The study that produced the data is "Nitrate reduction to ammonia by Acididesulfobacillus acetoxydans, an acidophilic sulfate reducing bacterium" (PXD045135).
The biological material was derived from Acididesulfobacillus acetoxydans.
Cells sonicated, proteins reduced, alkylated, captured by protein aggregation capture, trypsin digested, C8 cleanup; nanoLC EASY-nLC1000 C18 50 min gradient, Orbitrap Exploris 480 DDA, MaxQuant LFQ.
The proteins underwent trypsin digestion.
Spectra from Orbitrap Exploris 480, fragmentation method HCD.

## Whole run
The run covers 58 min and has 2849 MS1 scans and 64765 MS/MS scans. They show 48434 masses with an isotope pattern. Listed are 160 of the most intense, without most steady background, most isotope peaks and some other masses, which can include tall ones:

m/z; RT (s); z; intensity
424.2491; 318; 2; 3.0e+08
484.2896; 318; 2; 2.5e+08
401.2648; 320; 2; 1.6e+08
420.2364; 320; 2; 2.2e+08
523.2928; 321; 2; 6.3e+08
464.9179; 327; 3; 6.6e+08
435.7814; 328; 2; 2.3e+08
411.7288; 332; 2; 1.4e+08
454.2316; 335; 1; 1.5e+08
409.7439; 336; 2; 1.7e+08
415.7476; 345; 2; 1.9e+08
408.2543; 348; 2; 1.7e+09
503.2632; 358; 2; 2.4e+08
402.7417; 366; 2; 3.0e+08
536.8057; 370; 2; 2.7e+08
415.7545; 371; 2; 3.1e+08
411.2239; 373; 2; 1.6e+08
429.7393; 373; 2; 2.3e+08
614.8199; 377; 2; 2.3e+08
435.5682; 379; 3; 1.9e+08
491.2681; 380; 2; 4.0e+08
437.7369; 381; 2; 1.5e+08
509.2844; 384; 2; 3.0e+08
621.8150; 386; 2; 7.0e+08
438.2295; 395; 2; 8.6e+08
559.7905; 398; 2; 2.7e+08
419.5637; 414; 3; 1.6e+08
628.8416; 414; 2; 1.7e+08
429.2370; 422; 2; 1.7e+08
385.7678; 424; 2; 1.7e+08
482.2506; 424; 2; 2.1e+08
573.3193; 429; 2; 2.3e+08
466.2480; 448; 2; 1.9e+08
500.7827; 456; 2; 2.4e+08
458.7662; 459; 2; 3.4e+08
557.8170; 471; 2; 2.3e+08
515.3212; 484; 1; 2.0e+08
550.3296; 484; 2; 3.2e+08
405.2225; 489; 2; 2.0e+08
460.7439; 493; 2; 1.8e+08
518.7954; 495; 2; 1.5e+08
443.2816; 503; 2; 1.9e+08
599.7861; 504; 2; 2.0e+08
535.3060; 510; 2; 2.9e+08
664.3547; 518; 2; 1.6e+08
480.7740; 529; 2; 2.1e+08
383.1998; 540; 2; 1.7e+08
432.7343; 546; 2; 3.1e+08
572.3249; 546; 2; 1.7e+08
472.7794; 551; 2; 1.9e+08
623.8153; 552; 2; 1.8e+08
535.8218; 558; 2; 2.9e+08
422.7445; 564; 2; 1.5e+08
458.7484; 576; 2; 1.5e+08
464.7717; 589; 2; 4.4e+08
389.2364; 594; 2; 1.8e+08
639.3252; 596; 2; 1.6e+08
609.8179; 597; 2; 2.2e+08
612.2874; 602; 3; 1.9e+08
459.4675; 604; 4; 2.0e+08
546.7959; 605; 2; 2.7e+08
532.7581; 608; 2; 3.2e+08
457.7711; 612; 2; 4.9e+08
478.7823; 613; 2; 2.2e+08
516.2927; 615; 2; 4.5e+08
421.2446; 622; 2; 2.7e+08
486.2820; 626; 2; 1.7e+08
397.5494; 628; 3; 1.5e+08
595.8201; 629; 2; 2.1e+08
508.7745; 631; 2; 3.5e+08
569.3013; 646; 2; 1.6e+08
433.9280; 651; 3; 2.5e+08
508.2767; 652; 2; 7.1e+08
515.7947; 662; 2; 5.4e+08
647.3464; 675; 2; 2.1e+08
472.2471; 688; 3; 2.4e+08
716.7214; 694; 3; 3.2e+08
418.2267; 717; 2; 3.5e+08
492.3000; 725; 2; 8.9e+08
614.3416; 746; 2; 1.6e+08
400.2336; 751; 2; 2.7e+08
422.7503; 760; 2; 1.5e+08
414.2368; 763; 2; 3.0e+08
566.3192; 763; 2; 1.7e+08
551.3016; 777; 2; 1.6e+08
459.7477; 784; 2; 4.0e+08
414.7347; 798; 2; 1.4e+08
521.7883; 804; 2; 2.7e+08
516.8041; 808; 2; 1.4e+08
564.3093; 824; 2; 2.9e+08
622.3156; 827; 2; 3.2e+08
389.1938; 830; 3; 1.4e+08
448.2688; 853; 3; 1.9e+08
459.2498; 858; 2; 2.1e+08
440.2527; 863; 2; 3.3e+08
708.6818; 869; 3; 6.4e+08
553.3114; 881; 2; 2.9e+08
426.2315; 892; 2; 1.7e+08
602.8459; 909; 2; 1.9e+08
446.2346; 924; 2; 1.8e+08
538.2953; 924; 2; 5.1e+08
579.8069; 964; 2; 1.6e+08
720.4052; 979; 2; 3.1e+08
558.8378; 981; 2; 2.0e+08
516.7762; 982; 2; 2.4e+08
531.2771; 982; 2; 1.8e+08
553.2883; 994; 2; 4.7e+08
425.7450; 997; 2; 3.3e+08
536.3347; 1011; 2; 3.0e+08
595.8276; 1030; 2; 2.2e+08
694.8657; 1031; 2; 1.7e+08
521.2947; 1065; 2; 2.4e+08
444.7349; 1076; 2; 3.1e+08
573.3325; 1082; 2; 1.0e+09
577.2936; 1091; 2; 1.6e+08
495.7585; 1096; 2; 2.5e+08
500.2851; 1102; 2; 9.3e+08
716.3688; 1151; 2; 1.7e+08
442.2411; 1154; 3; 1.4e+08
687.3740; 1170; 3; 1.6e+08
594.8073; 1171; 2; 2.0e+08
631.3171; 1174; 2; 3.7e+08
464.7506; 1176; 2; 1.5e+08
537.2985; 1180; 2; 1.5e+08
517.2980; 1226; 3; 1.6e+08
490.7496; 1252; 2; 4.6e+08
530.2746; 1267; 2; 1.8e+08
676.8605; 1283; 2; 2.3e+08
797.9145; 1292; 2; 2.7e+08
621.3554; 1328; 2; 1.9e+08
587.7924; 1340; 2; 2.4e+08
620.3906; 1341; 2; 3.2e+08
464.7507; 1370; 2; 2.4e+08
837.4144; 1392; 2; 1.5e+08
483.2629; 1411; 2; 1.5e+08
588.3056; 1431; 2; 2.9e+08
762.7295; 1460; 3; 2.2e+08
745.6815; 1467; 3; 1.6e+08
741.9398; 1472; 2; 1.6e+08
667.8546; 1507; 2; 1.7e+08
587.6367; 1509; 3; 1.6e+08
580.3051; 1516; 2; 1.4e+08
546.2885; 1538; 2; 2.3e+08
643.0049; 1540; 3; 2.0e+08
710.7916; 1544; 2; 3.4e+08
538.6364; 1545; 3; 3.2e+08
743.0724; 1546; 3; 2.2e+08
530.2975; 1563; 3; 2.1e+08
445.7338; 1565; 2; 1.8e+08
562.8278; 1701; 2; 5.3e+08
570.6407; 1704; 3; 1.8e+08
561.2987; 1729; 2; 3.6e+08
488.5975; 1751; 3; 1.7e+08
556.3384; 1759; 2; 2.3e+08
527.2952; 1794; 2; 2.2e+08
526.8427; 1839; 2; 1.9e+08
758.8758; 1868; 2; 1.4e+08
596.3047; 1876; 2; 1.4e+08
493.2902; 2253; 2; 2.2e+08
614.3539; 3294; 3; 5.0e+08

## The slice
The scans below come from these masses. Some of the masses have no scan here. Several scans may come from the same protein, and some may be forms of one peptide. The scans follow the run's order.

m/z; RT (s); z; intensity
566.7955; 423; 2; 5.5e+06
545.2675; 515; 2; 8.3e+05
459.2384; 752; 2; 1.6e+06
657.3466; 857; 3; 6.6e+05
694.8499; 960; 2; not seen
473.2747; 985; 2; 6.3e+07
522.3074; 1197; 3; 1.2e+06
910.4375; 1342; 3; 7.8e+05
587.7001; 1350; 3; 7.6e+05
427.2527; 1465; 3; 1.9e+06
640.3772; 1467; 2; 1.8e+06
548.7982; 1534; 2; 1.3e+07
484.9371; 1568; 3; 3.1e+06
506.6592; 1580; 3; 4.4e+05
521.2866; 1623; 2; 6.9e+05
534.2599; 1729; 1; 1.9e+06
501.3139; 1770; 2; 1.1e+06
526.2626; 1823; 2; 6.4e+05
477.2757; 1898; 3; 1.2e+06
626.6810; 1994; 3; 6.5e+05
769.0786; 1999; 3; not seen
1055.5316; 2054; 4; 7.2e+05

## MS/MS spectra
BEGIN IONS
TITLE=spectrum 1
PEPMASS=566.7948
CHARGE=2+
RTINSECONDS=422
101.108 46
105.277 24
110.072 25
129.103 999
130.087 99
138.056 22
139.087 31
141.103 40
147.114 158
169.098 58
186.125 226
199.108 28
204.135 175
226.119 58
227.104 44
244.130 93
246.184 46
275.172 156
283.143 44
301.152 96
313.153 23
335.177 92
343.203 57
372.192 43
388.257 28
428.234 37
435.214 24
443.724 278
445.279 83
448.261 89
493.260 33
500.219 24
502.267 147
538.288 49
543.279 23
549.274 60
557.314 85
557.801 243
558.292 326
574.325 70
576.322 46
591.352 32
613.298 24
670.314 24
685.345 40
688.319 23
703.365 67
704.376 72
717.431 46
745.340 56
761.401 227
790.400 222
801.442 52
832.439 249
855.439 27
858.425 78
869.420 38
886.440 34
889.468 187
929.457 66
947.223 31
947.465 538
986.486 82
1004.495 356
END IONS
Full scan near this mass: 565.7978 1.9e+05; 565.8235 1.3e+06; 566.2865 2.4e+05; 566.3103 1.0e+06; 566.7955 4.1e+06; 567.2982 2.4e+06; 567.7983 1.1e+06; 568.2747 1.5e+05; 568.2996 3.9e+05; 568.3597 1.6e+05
Ranked matches: {"KDVSEEGLAGK": "fairly high"}
Protein: CRISPR associated protein Cas6 (DEACI_0128, A0A8S0W543)
What each peak is: 147.114: y1, 204.135: y2, 275.172: y3, 388.257: y4, 445.279: y5, 574.325: y6, 703.365: y7, 790.400: y8, 889.468: y9, 1004.495: y10, 244.130: b2, 343.203: b3, 688.319: b6, 745.340: b7, 858.425: b8, 929.457: b9, 986.486: b10, 129.103: y1-H2O, 130.087: y1-NH3, 186.125: y2-H2O, 226.119: b2-H2O, 227.104: b2-NH3, 670.314: b6-H2O, 101.108: a1

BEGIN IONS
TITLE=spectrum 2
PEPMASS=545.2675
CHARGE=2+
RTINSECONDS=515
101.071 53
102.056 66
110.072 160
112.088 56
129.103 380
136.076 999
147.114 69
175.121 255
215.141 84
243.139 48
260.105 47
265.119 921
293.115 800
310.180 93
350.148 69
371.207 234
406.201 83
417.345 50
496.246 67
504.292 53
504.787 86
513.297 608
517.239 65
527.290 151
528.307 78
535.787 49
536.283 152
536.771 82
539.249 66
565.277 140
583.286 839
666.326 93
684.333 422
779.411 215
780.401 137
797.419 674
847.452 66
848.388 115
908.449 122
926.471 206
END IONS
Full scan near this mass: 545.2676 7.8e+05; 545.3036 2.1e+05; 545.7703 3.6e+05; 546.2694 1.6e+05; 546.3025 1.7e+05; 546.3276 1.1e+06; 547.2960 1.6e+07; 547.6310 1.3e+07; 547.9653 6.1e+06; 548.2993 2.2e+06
Ranked matches: {"YELTPDHSK": "high"}
Protein: CRISPR associated protein Cas6 (DEACI_0128, A0A8S0W543)
What each peak is: 147.114: y1, 371.207: y3, 583.286: y5, 684.333: y6, 797.419: y7, 926.471: y8, 293.115: b2, 406.201: b3, 129.103: y1-H2O, 565.277: y5-H2O, 666.326: y6-H2O, 779.411: y7-H2O, 780.401: y7-NH3, 908.449: y8-H2O, 265.119: a2, 215.141: internal LT, 350.148: internal PDH, 102.056: immonium E, 110.072: immonium H, 136.076: immonium Y

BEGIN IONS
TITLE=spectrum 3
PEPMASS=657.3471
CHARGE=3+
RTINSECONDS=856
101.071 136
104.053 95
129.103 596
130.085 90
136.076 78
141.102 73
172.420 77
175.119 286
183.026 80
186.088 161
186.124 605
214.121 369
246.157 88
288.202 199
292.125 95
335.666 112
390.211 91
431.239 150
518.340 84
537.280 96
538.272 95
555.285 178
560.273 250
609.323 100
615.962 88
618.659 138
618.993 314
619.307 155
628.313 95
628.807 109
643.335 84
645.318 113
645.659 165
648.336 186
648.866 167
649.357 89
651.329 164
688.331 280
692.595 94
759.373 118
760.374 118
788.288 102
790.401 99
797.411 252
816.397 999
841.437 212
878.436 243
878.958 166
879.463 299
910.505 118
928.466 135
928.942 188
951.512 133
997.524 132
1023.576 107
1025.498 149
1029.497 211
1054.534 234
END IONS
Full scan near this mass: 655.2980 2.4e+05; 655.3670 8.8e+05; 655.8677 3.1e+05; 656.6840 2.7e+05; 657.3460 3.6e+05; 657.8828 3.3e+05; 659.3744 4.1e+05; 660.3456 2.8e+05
Ranked matches: {"NVSIKPDSVGGVGAQENAAR as its M+1 isotope": "high"}
Protein: Epoxyqueuosine reductase QueG (DEACI_1964, A0A8S0WPZ7)
What each peak is: 175.119: y1, 246.157: y2, 431.239: y4, 560.273: y5, 688.331: y6, 759.373: y7, 816.397: y8, 1029.497: y11, 878.436: y18++, 618.993: y19+++, 214.121: b2, 841.437: b8, 997.524: b10, 1054.534: b11, 335.666: y6-H2O++, 186.124: a2, 651.329: parent-NH3+++, 186.088: internal NA, 101.071: immonium Q, 760.374: y7 M+1

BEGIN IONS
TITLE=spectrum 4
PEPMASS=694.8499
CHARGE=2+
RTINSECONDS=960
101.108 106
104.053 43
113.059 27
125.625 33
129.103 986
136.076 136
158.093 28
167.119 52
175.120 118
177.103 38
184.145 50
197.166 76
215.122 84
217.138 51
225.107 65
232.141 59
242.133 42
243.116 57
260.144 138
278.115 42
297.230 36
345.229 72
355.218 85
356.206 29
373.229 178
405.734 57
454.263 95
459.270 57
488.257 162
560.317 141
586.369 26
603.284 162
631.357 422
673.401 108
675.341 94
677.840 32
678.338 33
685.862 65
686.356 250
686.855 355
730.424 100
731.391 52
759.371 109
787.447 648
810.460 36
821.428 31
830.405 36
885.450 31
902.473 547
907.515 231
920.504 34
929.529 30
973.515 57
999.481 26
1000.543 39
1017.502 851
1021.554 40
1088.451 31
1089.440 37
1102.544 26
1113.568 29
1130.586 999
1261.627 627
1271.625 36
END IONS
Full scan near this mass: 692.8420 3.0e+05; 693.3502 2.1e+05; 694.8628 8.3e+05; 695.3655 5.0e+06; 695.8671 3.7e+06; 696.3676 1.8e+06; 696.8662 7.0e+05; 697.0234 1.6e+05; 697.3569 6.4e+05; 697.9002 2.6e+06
Ranked matches: {"AGASEANLGQDLSR": "fairly high"}
Protein: Flagellar biosynthesis protein FlhA (flhA, A0A8S0VYE7)
What each peak is: 175.120: y1, 675.341: y6, 902.473: y8, 973.515: y9, 1102.544: y10, 158.093: y1-NH3, 885.450: y8-NH3
Likely also present: KMIDDGVATNLGR (2+), giving 232.141: y2, 260.144: b2, 345.229: y3, 373.229: b3, 459.270: y4, 488.257: b4, 560.317: y5, 603.284: b5, 631.357: y6, 730.424: y7, 759.371: b7, 787.447: y8, 830.405: b8, 1017.502: y10, 1130.586: y11, 1261.627: y12

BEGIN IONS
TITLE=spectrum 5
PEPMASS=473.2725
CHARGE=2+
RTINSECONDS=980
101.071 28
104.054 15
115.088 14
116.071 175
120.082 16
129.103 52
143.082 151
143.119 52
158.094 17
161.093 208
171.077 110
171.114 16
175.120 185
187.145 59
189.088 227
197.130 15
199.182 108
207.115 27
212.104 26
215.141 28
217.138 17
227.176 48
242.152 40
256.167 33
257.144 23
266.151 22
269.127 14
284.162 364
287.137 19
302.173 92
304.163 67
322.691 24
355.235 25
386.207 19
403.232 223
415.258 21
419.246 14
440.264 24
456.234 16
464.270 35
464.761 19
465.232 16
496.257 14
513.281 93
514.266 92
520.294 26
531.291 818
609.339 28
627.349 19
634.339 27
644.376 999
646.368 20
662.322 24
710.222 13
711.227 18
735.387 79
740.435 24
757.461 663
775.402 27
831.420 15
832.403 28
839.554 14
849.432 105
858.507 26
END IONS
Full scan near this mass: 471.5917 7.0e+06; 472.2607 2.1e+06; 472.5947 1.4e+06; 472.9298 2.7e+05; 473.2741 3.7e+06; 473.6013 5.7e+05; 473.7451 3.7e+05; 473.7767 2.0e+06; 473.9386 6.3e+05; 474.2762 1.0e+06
Ranked matches: {"STLLQVER": "high"}
Protein: Glutamate dehydrogenase (DEACI_1470, A0A8S0W862)
What each peak is: 175.120: y1, 304.163: y2, 403.232: y3, 531.291: y4, 266.151: y4++, 644.376: y5, 322.691: y5++, 757.461: y6, 858.507: y7, 189.088: b2, 302.173: b3, 415.258: b4, 158.094: y1-NH3, 287.137: y2-NH3, 386.207: y3-NH3, 513.281: y4-H2O, 514.266: y4-NH3, 257.144: y4-H2O++, 627.349: y5-NH3, 740.435: y6-NH3, 171.077: b2-H2O, 284.162: b3-H2O, 161.093: a2, 464.270: parent-H2O++, 464.761: parent-NH3++, 187.145: internal TL-CO, 197.130: internal TL-H2O, 199.182: internal LL-CO, 215.141: internal TL, 227.176: internal LL, 242.152: internal LQ, 355.235: internal LLQ, 101.071: immonium Q

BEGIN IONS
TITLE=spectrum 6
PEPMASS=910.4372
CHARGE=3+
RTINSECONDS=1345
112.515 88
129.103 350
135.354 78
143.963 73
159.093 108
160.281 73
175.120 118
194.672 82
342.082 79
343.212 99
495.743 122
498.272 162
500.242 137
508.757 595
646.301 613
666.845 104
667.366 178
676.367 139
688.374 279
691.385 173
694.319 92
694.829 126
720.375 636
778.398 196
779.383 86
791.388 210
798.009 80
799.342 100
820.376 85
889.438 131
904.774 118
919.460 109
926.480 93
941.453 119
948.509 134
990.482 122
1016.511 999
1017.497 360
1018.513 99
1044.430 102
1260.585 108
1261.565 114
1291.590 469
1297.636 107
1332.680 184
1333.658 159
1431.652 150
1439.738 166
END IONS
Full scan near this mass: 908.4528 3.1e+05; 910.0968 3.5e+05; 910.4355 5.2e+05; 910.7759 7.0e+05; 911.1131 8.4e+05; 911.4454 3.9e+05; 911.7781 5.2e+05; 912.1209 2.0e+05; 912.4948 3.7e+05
Ranked matches: {"VEKPNVMQGWQGNDEPQDSETAIR as its M+1 isotope": "fairly high"}
Protein: CRISPR associated protein Cas6 (DEACI_0128, A0A8S0W543)
What each peak is: 175.120: y1, 676.367: y6, 791.388: y7, 919.460: y8, 1016.511: y9, 508.757: y9++, 1260.585: y11, 1431.652: y13, 667.366: b6, 926.480: b8, 1297.636: b11, 500.242: y9-NH3++, 159.093: immonium W

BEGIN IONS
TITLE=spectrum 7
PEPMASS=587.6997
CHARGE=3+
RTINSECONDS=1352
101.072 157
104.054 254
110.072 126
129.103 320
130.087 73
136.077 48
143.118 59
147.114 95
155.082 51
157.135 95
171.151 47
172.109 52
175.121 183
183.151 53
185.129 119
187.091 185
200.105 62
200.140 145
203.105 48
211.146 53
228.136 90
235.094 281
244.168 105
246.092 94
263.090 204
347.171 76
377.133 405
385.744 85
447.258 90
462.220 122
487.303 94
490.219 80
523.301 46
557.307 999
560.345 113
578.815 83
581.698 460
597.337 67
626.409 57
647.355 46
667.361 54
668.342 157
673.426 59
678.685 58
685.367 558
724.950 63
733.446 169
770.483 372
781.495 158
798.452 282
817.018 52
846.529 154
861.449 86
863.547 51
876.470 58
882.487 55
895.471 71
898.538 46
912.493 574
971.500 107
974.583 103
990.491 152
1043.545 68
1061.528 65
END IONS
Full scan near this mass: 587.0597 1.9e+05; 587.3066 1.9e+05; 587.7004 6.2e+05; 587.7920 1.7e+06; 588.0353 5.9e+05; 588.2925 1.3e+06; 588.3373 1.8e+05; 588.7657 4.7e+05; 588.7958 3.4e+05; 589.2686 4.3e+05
Ranked matches: {"QALARPILQPLLGKDK": "high"}
Protein: Flagellar biosynthesis protein FlhA (flhA, A0A8S0VYE7)
What each peak is: 147.114: y1, 447.258: y4, 560.345: y5, 673.426: y6, 770.483: y7, 385.744: y7++, 898.538: y8, 724.950: y13++, 781.495: y14++, 817.018: y15++, 200.105: b2, 863.547: b8, 129.103: y1-H2O, 130.087: y1-NH3, 523.301: b5-NH3, 733.446: b7-NH3, 846.529: b8-NH3, 974.583: b9-NH3, 487.303: b9-H2O++, 101.072: a1, 172.109: a2, 581.698: parent-H2O+++

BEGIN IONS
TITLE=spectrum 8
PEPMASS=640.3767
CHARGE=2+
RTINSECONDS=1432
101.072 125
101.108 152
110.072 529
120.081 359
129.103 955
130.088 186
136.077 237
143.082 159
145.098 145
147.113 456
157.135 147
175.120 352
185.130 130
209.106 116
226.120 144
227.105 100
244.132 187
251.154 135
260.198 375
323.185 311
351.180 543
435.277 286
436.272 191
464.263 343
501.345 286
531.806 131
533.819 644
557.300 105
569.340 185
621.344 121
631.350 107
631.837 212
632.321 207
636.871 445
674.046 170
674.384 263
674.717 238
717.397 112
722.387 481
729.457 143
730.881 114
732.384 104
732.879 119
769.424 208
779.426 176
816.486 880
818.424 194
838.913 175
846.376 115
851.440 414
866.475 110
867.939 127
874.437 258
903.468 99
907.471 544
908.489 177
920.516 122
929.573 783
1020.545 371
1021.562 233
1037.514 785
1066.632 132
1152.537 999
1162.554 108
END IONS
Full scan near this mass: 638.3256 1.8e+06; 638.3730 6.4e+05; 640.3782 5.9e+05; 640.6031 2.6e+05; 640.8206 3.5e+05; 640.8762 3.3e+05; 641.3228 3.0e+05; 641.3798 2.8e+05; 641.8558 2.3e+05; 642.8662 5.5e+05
Ranked matches: {"AAAHLSLDAGILK": "high"}
Protein: Glutamate dehydrogenase (DEACI_1470, A0A8S0W862)
What each peak is: 147.113: y1, 260.198: y2, 501.345: y5, 729.457: y7, 816.486: y8, 929.573: y9, 1066.632: y10, 533.819: y10++, 569.340: y11++, 143.082: b2, 351.180: b4, 464.263: b5, 907.471: b10, 1020.545: b11, 129.103: y1-H2O, 130.088: y1-NH3, 323.185: a4, 436.272: a5, 101.108: immonium K, 110.072: immonium H
Likely also present: KDWETADFIR (2+), giving 175.120: y1, 244.132: b2, 435.277: y3, 722.387: y6, 1037.514: y8, 1152.537: y9

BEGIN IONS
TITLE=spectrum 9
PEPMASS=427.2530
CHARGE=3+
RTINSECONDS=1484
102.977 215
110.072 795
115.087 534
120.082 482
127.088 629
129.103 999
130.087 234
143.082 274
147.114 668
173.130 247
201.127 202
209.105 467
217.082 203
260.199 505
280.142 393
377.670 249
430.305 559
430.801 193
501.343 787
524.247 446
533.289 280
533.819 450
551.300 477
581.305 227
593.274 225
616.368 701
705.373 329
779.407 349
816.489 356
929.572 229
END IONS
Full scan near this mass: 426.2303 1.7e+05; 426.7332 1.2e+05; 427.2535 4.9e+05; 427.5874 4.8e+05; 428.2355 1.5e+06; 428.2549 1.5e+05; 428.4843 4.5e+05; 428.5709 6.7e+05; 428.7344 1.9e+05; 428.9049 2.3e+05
Same neutral mass as scan 8, at another charge. The peaks in common include that scan's b2, y1, y2, y5, y8, y9 and y10++.
Ranked matches: {"AAAHLSLDAGILK": "high"}
Protein: Glutamate dehydrogenase (DEACI_1470, A0A8S0W862)
What each peak is: 147.114: y1, 260.199: y2, 430.305: y4, 501.343: y5, 616.368: y6, 816.489: y8, 929.572: y9, 533.819: y10++, 143.082: b2, 551.300: b6, 779.407: b8, 129.103: y1-H2O, 130.087: y1-NH3, 533.289: b6-H2O, 115.087: a2, 209.105: internal AH, 280.142: internal AAH, 110.072: immonium H

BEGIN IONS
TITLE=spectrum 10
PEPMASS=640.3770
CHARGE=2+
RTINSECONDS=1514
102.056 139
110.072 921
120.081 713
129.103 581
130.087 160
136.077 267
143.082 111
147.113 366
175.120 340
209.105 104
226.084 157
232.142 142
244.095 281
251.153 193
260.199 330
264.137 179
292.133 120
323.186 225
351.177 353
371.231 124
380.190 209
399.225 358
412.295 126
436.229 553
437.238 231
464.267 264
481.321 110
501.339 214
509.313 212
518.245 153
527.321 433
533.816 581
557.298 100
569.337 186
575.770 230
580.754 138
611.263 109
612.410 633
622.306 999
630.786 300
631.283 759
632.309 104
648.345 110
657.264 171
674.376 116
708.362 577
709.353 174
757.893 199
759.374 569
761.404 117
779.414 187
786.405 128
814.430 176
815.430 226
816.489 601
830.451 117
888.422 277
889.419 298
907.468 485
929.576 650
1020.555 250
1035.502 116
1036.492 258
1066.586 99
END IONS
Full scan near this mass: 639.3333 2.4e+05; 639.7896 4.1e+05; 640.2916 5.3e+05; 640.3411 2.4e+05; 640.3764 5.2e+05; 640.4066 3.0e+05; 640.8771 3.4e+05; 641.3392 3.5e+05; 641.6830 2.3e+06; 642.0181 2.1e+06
Same precursor as scan 8. Shared peaks include that scan's b11, y1, y2, y5, y8, y9, y10++ and y11++.
Ranked matches: {"AAAHLSLDAGILK": "high"}
Protein: Glutamate dehydrogenase (DEACI_1470, A0A8S0W862)
What each peak is: 147.113: y1, 260.199: y2, 501.339: y5, 816.489: y8, 929.576: y9, 533.816: y10++, 569.337: y11++, 143.082: b2, 351.177: b4, 464.267: b5, 779.414: b8, 907.468: b10, 1020.555: b11, 129.103: y1-H2O, 130.087: y1-NH3, 412.295: y4-H2O, 761.404: b8-H2O, 323.186: a4, 244.095: internal DAG, 110.072: immonium H

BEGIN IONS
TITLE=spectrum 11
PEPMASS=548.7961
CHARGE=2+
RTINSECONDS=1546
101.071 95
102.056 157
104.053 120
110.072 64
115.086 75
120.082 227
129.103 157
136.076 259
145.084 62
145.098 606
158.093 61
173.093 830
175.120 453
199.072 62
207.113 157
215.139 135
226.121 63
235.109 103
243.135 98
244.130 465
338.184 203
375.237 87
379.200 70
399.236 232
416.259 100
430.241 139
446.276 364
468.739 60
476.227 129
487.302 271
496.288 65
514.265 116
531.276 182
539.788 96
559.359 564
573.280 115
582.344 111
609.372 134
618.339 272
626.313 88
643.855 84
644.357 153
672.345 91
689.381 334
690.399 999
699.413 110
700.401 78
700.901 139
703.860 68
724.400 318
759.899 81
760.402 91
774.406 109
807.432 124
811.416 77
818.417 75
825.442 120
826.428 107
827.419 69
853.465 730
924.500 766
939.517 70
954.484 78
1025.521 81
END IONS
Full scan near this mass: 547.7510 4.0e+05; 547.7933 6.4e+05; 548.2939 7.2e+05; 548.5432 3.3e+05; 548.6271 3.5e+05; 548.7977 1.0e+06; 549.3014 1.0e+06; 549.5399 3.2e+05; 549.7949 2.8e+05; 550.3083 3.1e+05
Ranked matches: {"TAAYMIALSR": "high"}
Protein: Glutamate dehydrogenase (DEACI_1470, A0A8S0W862)
What each peak is: 175.120: y1, 375.237: y3, 446.276: y4, 559.359: y5, 690.399: y6, 853.465: y7, 924.500: y8, 173.093: b2, 244.130: b3, 158.093: y1-NH3, 226.121: b3-H2O, 145.098: a2, 539.788: parent-H2O++, 207.113: internal AY-CO, 235.109: internal AY, 104.053: immonium M, 136.076: immonium Y
Likely also present: RIEPLDTEAMAQIR (3+), giving 399.236: b3, 487.302: y4, 496.288: b4, 609.372: b5, 618.339: y5, 689.381: y6, 724.400: b6

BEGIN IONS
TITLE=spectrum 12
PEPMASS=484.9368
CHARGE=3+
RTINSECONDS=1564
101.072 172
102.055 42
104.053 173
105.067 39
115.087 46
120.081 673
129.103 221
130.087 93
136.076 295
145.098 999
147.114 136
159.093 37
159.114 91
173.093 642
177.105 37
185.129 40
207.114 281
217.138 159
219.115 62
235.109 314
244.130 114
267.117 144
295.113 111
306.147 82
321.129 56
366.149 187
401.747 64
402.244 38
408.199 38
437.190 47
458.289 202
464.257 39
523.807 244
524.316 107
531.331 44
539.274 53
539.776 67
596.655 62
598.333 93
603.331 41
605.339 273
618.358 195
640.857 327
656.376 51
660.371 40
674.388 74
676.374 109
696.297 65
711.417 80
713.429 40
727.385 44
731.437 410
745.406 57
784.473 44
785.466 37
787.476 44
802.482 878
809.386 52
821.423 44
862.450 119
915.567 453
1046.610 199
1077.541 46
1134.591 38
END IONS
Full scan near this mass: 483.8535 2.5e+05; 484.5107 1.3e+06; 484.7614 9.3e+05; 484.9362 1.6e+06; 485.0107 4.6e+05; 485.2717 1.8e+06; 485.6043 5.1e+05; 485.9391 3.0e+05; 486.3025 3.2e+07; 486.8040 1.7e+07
Against scan 11, this peptide measures about 356.21 Da heavier. Recurring here: that scan's b2 and b3. Moved by the same mass: that scan's y1 to 531.331 (y4 here), y3 to 731.437 (y6 here), y4 to 802.482 (y7 here), y5 to 915.567 (y8 here), y6 to 1046.610 (y9 here).
Ranked matches: {"TAAYMIALSRVEK": "high"}
Protein: Glutamate dehydrogenase (DEACI_1470, A0A8S0W862)
What each peak is: 147.114: y1, 531.331: y4, 618.358: y5, 731.437: y6, 802.482: y7, 401.747: y7++, 915.567: y8, 458.289: y8++, 1046.610: y9, 523.807: y9++, 605.339: y10++, 640.857: y11++, 676.374: y12++, 173.093: b2, 244.130: b3, 129.103: y1-H2O, 130.087: y1-NH3, 713.429: y6-H2O, 784.473: y7-H2O, 785.466: y7-NH3, 145.098: a2, 185.129: internal IA, 207.114: internal AY-CO, 235.109: internal AY, 267.117: internal YM-CO, 295.113: internal YM, 306.147: internal AAY, 366.149: internal AYM, 408.199: internal YMI, 437.190: internal AAYM, 102.055: immonium E, 104.053: immonium M, 136.076: immonium Y
Likely also present: FGVRPSTISQMADRLEK (4+), giving 660.371: y5, 745.406: b7, 862.450: y7, 1077.541: y9

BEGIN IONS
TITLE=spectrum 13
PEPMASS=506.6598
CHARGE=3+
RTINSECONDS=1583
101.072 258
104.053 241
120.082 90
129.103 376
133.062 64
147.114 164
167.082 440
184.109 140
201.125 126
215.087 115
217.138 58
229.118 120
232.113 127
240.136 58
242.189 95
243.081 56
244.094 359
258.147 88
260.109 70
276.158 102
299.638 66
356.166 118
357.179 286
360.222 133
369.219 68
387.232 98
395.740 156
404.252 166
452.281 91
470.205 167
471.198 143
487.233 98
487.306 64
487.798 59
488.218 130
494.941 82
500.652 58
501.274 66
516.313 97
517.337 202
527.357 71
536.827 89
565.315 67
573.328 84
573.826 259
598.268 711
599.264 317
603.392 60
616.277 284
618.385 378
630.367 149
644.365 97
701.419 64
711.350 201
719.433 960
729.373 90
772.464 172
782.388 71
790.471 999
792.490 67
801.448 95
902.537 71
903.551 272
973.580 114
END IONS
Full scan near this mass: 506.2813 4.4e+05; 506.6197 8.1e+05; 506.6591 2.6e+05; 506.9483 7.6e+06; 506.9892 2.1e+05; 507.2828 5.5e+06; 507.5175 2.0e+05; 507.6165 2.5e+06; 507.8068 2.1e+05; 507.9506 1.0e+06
Relative to scan 7, this peptide measures about 243.12 Da lighter. The peaks in common include scan 7's y1. Moved by the same mass, divided by the ion's charge: that scan's y7 to 527.357 (y5 here), y13++ to 603.392 (y11++ here).
Ranked matches: {"QALARPILQPLLGK": "low"}
Protein: Flagellar biosynthesis protein FlhA (flhA, A0A8S0VYE7), if the peptide is right
What each peak is: 147.114: y1, 527.357: y5, 603.392: y11++, 129.103: y1-H2O, 973.580: b9-H2O, 487.306: b9-H2O++, 487.798: b9-NH3++, 101.072: a1, 500.652: parent-H2O+++
Likely also present: QMLDQIATTLKEK (3+), giving 404.252: y3, 488.218: b4, 517.337: y4, 616.277: b5, 618.385: y5, 719.433: y6, 790.471: y7, 903.551: y8

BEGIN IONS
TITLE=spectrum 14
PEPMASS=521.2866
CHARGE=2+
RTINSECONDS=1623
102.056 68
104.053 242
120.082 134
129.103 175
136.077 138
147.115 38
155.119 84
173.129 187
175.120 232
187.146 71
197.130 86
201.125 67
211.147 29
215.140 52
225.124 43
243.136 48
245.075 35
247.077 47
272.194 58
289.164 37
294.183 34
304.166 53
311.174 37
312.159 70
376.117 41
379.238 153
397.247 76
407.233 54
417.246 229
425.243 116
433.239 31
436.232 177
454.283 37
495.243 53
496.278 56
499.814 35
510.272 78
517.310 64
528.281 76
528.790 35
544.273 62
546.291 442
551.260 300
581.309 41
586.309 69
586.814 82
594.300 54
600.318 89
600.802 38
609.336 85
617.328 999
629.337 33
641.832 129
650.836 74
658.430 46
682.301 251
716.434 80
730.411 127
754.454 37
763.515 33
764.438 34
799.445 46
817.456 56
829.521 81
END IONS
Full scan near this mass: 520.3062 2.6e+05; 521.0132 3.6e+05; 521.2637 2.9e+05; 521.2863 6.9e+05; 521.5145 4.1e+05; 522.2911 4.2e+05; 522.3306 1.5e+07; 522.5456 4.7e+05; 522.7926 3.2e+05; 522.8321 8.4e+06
Ranked matches: {"(pyro)-ELSLAELER": "medium"}
Protein: Glutamate dehydrogenase (DEACI_1470, A0A8S0W862), if the peptide is right
What each peak is: 175.120: y1, 304.166: y2, 417.246: y3, 546.291: y4, 617.328: y5, 730.411: y6, 817.456: y7, 225.124: b2, 312.159: b3, 425.243: b4, 496.278: b5, 528.281: y4-H2O, 799.445: y7-H2O, 407.233: b4-H2O, 197.130: a2, 397.247: a4, 173.129: internal LS-CO, 201.125: internal LS, 215.140: internal EL-CO, 243.136: internal EL, 102.056: immonium E

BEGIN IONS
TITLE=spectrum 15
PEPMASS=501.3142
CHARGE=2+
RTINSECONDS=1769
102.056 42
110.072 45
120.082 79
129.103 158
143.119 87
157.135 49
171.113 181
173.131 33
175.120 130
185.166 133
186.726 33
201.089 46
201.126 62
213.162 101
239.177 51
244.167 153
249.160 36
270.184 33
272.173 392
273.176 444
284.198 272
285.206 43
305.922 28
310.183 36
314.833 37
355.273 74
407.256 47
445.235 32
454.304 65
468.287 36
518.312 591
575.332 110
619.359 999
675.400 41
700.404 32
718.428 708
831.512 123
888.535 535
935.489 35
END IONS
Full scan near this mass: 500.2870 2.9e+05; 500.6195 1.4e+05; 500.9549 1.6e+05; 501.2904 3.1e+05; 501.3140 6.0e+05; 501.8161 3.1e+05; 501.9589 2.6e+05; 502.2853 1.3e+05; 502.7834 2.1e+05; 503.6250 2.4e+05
Ranked matches: {"LGLVTPFVR": "high"}
Protein: Epoxyqueuosine reductase QueG (DEACI_1964, A0A8S0WPZ7)
What each peak is: 175.120: y1, 518.312: y4, 619.359: y5, 310.183: y5++, 718.428: y6, 831.512: y7, 888.535: y8, 171.113: b2, 284.198: b3, 407.256: y7-H2O++, 143.119: a2, 173.131: internal VT-CO, 185.166: internal LV-CO, 201.126: internal VT, 213.162: internal LV, 270.184: internal GLV, 120.082: immonium F

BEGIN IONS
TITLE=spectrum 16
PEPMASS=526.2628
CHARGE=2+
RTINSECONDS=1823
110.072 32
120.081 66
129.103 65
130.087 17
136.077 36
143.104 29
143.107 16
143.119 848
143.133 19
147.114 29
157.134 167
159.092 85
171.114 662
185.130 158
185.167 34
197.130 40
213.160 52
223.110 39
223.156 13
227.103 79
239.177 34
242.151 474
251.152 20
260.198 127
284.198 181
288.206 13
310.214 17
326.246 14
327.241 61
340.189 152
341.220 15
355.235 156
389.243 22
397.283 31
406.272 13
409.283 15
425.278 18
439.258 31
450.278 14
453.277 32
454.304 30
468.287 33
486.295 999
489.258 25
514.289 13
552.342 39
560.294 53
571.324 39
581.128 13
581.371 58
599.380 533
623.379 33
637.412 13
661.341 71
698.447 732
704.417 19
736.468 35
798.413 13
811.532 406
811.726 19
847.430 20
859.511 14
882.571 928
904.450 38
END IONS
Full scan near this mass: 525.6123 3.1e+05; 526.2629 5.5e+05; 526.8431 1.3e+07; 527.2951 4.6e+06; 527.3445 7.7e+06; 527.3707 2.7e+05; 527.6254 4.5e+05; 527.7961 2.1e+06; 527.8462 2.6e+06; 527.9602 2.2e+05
Ranked matches: {"FGWTAAGWR": "fairly high"}
Protein: Epoxyqueuosine reductase QueG (DEACI_1964, A0A8S0WPZ7)
What each peak is: 489.258: y4, 560.294: y5, 661.341: y6, 847.430: y7, 904.450: y8, 120.081: immonium F, 159.092: immonium W
Likely also present: AVALVLPELK (2+), giving 147.114: y1, 171.114: b2, 242.151: b3, 260.198: y2, 355.235: b4, 389.243: y3, 454.304: b5, 486.295: y4, 599.380: y5, 698.447: y6, 811.532: y7, 882.571: y8

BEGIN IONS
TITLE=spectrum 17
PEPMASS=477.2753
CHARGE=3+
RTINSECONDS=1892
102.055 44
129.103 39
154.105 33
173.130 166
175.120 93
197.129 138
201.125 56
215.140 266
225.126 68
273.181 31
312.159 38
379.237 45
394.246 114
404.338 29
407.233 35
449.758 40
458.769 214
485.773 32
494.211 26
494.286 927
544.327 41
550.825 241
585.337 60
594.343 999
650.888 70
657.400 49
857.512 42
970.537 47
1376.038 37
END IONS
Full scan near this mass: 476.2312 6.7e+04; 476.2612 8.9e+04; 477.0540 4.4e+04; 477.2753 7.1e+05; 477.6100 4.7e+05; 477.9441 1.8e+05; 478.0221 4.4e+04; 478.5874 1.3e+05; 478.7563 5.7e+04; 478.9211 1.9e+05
Ranked matches: {"ELSLAELERLTR": "high"}
Protein: Glutamate dehydrogenase (DEACI_1470, A0A8S0W862)
What each peak is: 175.120: y1, 273.181: y4++, 394.246: y6++, 458.769: y7++, 494.286: y8++, 550.825: y9++, 594.343: y10++, 650.888: y11++, 449.758: y7-H2O++, 970.537: y8-NH3, 485.773: y8-NH3++, 585.337: y10-H2O++, 225.126: b2-H2O, 312.159: b3-H2O, 102.055: a1, 215.140: a2, 173.130: internal LS-CO, 201.125: internal LS

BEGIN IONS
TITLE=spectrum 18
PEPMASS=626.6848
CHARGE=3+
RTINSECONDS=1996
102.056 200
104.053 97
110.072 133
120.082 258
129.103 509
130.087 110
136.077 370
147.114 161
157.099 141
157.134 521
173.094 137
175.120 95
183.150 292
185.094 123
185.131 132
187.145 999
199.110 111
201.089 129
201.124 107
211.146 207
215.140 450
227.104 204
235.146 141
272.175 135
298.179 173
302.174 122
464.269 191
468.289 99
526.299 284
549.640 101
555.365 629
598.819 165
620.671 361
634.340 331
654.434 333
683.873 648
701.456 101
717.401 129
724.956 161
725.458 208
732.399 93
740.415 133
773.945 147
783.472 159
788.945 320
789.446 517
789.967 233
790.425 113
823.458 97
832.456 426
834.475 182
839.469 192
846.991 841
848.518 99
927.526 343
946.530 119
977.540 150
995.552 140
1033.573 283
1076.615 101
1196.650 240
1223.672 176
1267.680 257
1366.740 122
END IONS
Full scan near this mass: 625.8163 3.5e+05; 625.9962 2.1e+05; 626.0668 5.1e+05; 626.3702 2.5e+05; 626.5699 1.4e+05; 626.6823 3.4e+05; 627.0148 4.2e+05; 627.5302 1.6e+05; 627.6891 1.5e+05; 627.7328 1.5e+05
Ranked matches: {"TLSPIVAYSTLLRGDGSK": "high"}
Protein: CRISPR associated protein Cas6 (DEACI_0128, A0A8S0W543)
What each peak is: 147.114: y1, 732.399: y7, 946.530: y9, 1196.650: y11, 598.819: y11++, 1267.680: y12, 634.340: y12++, 1366.740: y13, 683.873: y13++, 740.415: y14++, 788.945: y15++, 526.299: y15+++, 832.456: y16++, 215.140: b2, 302.174: b3, 1033.573: b10, 129.103: y1-H2O, 130.087: y1-NH3, 823.458: y16-H2O++, 187.145: a2, 298.179: internal LSP, 136.077: immonium Y, 789.446: y15++ M+1
Likely also present: ALDEIRPISVEVGLLPR (3+), giving 175.120: y1, 185.131: b2, 272.175: y2, 555.365: y5, 654.434: y6, 783.472: y7, 995.552: b9, 1223.672: b11

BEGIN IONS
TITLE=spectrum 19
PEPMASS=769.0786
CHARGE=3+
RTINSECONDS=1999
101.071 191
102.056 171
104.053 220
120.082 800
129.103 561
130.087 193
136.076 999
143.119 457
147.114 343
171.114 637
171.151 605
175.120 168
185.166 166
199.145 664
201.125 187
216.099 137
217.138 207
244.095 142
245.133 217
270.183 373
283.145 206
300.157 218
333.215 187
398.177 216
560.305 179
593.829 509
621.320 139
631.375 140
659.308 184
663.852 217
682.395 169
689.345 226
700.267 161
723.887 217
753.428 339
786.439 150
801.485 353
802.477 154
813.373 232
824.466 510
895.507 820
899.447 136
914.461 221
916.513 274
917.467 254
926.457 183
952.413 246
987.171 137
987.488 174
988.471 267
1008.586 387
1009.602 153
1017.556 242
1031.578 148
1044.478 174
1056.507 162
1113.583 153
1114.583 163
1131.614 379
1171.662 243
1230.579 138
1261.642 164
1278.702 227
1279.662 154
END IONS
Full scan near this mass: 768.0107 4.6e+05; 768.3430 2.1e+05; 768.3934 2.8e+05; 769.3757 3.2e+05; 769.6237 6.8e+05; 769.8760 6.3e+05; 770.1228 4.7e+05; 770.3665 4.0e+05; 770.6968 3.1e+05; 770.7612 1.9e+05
Ranked matches: {"VVAVSDTQGGIFNTDGLNIASVK": "fairly high"}
Protein: Glutamate dehydrogenase (DEACI_1470, A0A8S0W862)
What each peak is: 147.114: y1, 333.215: y3, 631.375: y6, 801.485: y8, 916.513: y9, 1017.556: y10, 1131.614: y11, 199.145: b2, 270.183: b3, 914.461: b10, 129.103: y1-H2O, 130.087: y1-NH3, 1113.583: y11-H2O, 1114.583: y11-NH3, 1261.642: y12-NH3, 171.151: a2, 101.071: immonium Q, 120.082: immonium F

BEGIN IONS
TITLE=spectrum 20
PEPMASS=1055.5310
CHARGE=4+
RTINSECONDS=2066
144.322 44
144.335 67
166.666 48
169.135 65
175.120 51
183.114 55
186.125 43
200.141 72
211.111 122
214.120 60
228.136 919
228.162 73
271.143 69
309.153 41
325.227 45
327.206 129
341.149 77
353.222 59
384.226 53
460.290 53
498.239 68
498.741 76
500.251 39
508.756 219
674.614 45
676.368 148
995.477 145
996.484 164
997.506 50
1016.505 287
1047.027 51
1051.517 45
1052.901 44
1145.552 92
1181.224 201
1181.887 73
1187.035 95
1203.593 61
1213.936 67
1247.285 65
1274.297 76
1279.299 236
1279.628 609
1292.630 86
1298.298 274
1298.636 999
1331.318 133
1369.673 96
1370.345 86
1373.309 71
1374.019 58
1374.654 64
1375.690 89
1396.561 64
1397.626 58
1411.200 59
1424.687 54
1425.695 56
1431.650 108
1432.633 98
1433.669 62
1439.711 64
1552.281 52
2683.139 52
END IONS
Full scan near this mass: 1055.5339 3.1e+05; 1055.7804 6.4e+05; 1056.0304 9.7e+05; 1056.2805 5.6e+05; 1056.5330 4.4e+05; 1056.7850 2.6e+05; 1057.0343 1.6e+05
Ranked matches: {"INVGPVVAEVEEVRVEKPNVMQGWQGNDEPQDSETAIR": "fairly high"}
Protein: CRISPR associated protein Cas6 (DEACI_0128, A0A8S0W543)
What each peak is: 175.120: y1, 460.290: y4, 676.368: y6, 1016.505: y9, 508.756: y9++, 1145.552: y10, 1431.650: y13, 1213.936: y32+++, 1279.299: y34+++, 1298.298: y35+++, 1331.318: y36+++, 228.136: b2, 327.206: b3, 384.226: b4, 500.251: y9-NH3++, 1433.669: y25-H2O++, 211.111: b2-NH3, 200.141: a2, 271.143: internal NVG, 341.149: internal PQD, 353.222: internal VGPV, 1279.628: y34+++ M+1, 1298.636: y35+++ M+1

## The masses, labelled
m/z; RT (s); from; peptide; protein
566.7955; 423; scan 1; KDVSEEGLAGK; CRISPR associated protein Cas6 (A0A8S0W543)
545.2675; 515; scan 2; YELTPDHSK; CRISPR associated protein Cas6 (A0A8S0W543)
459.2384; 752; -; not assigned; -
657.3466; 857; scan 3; NVSIKPDSVGGVGAQENAAR as its M+1 isotope; Epoxyqueuosine reductase QueG (A0A8S0WPZ7)
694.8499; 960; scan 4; AGASEANLGQDLSR; flhA
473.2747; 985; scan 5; STLLQVER; Glutamate dehydrogenase (A0A8S0W862)
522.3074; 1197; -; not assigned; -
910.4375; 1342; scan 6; VEKPNVMQGWQGNDEPQDSETAIR as its M+1 isotope; CRISPR associated protein Cas6 (A0A8S0W543)
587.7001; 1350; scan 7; QALARPILQPLLGKDK; flhA
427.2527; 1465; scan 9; AAAHLSLDAGILK; Glutamate dehydrogenase (A0A8S0W862)
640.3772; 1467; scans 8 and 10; AAAHLSLDAGILK; Glutamate dehydrogenase (A0A8S0W862)
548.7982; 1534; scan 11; TAAYMIALSR; Glutamate dehydrogenase (A0A8S0W862)
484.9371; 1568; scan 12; TAAYMIALSRVEK; Glutamate dehydrogenase (A0A8S0W862)
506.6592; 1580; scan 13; QALARPILQPLLGK (uncertain); flhA, if the peptide is right
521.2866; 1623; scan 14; (pyro)-ELSLAELER (uncertain); Glutamate dehydrogenase (A0A8S0W862), if the peptide is right
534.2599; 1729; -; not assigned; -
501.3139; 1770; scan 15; LGLVTPFVR; Epoxyqueuosine reductase QueG (A0A8S0WPZ7)
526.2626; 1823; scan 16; FGWTAAGWR; Epoxyqueuosine reductase QueG (A0A8S0WPZ7)
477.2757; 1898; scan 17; ELSLAELERLTR; Glutamate dehydrogenase (A0A8S0W862)
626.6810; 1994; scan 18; TLSPIVAYSTLLRGDGSK; CRISPR associated protein Cas6 (A0A8S0W543)
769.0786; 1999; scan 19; VVAVSDTQGGIFNTDGLNIASVK; Glutamate dehydrogenase (A0A8S0W862)
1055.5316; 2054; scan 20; INVGPVVAEVEEVRVEKPNVMQGWQGNDEPQDSETAIR; CRISPR associated protein Cas6 (A0A8S0W543)

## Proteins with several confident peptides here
- Scans 1, 2, 6, 18 and 20: 5 peptides of CRISPR associated protein Cas6 (DEACI_0128, A0A8S0W543). These scans cover residues 63-71, 103-140, 145-162 and 267-277 of its 351 residues.
- Scans 3, 15 and 16: 3 peptides of Epoxyqueuosine reductase QueG (DEACI_1964, A0A8S0WPZ7). These scans cover residues 48-56, 336-355 and 390-398 of its 450 residues.
- Scans 4 and 7: 2 peptides of Flagellar biosynthesis protein FlhA (flhA, A0A8S0VYE7). These scans cover residues 259-272 and 570-585 of its 690 residues. Scan 13 may belong here too.
- Scans 5, 8, 9, 10, 11, 12, 17 and 19: 6 peptides of Glutamate dehydrogenase (DEACI_1470, A0A8S0W862). These scans cover residues 16-36, 121-132, 243-265 and 401-413 of its 422 residues. Scan 14 may belong here too.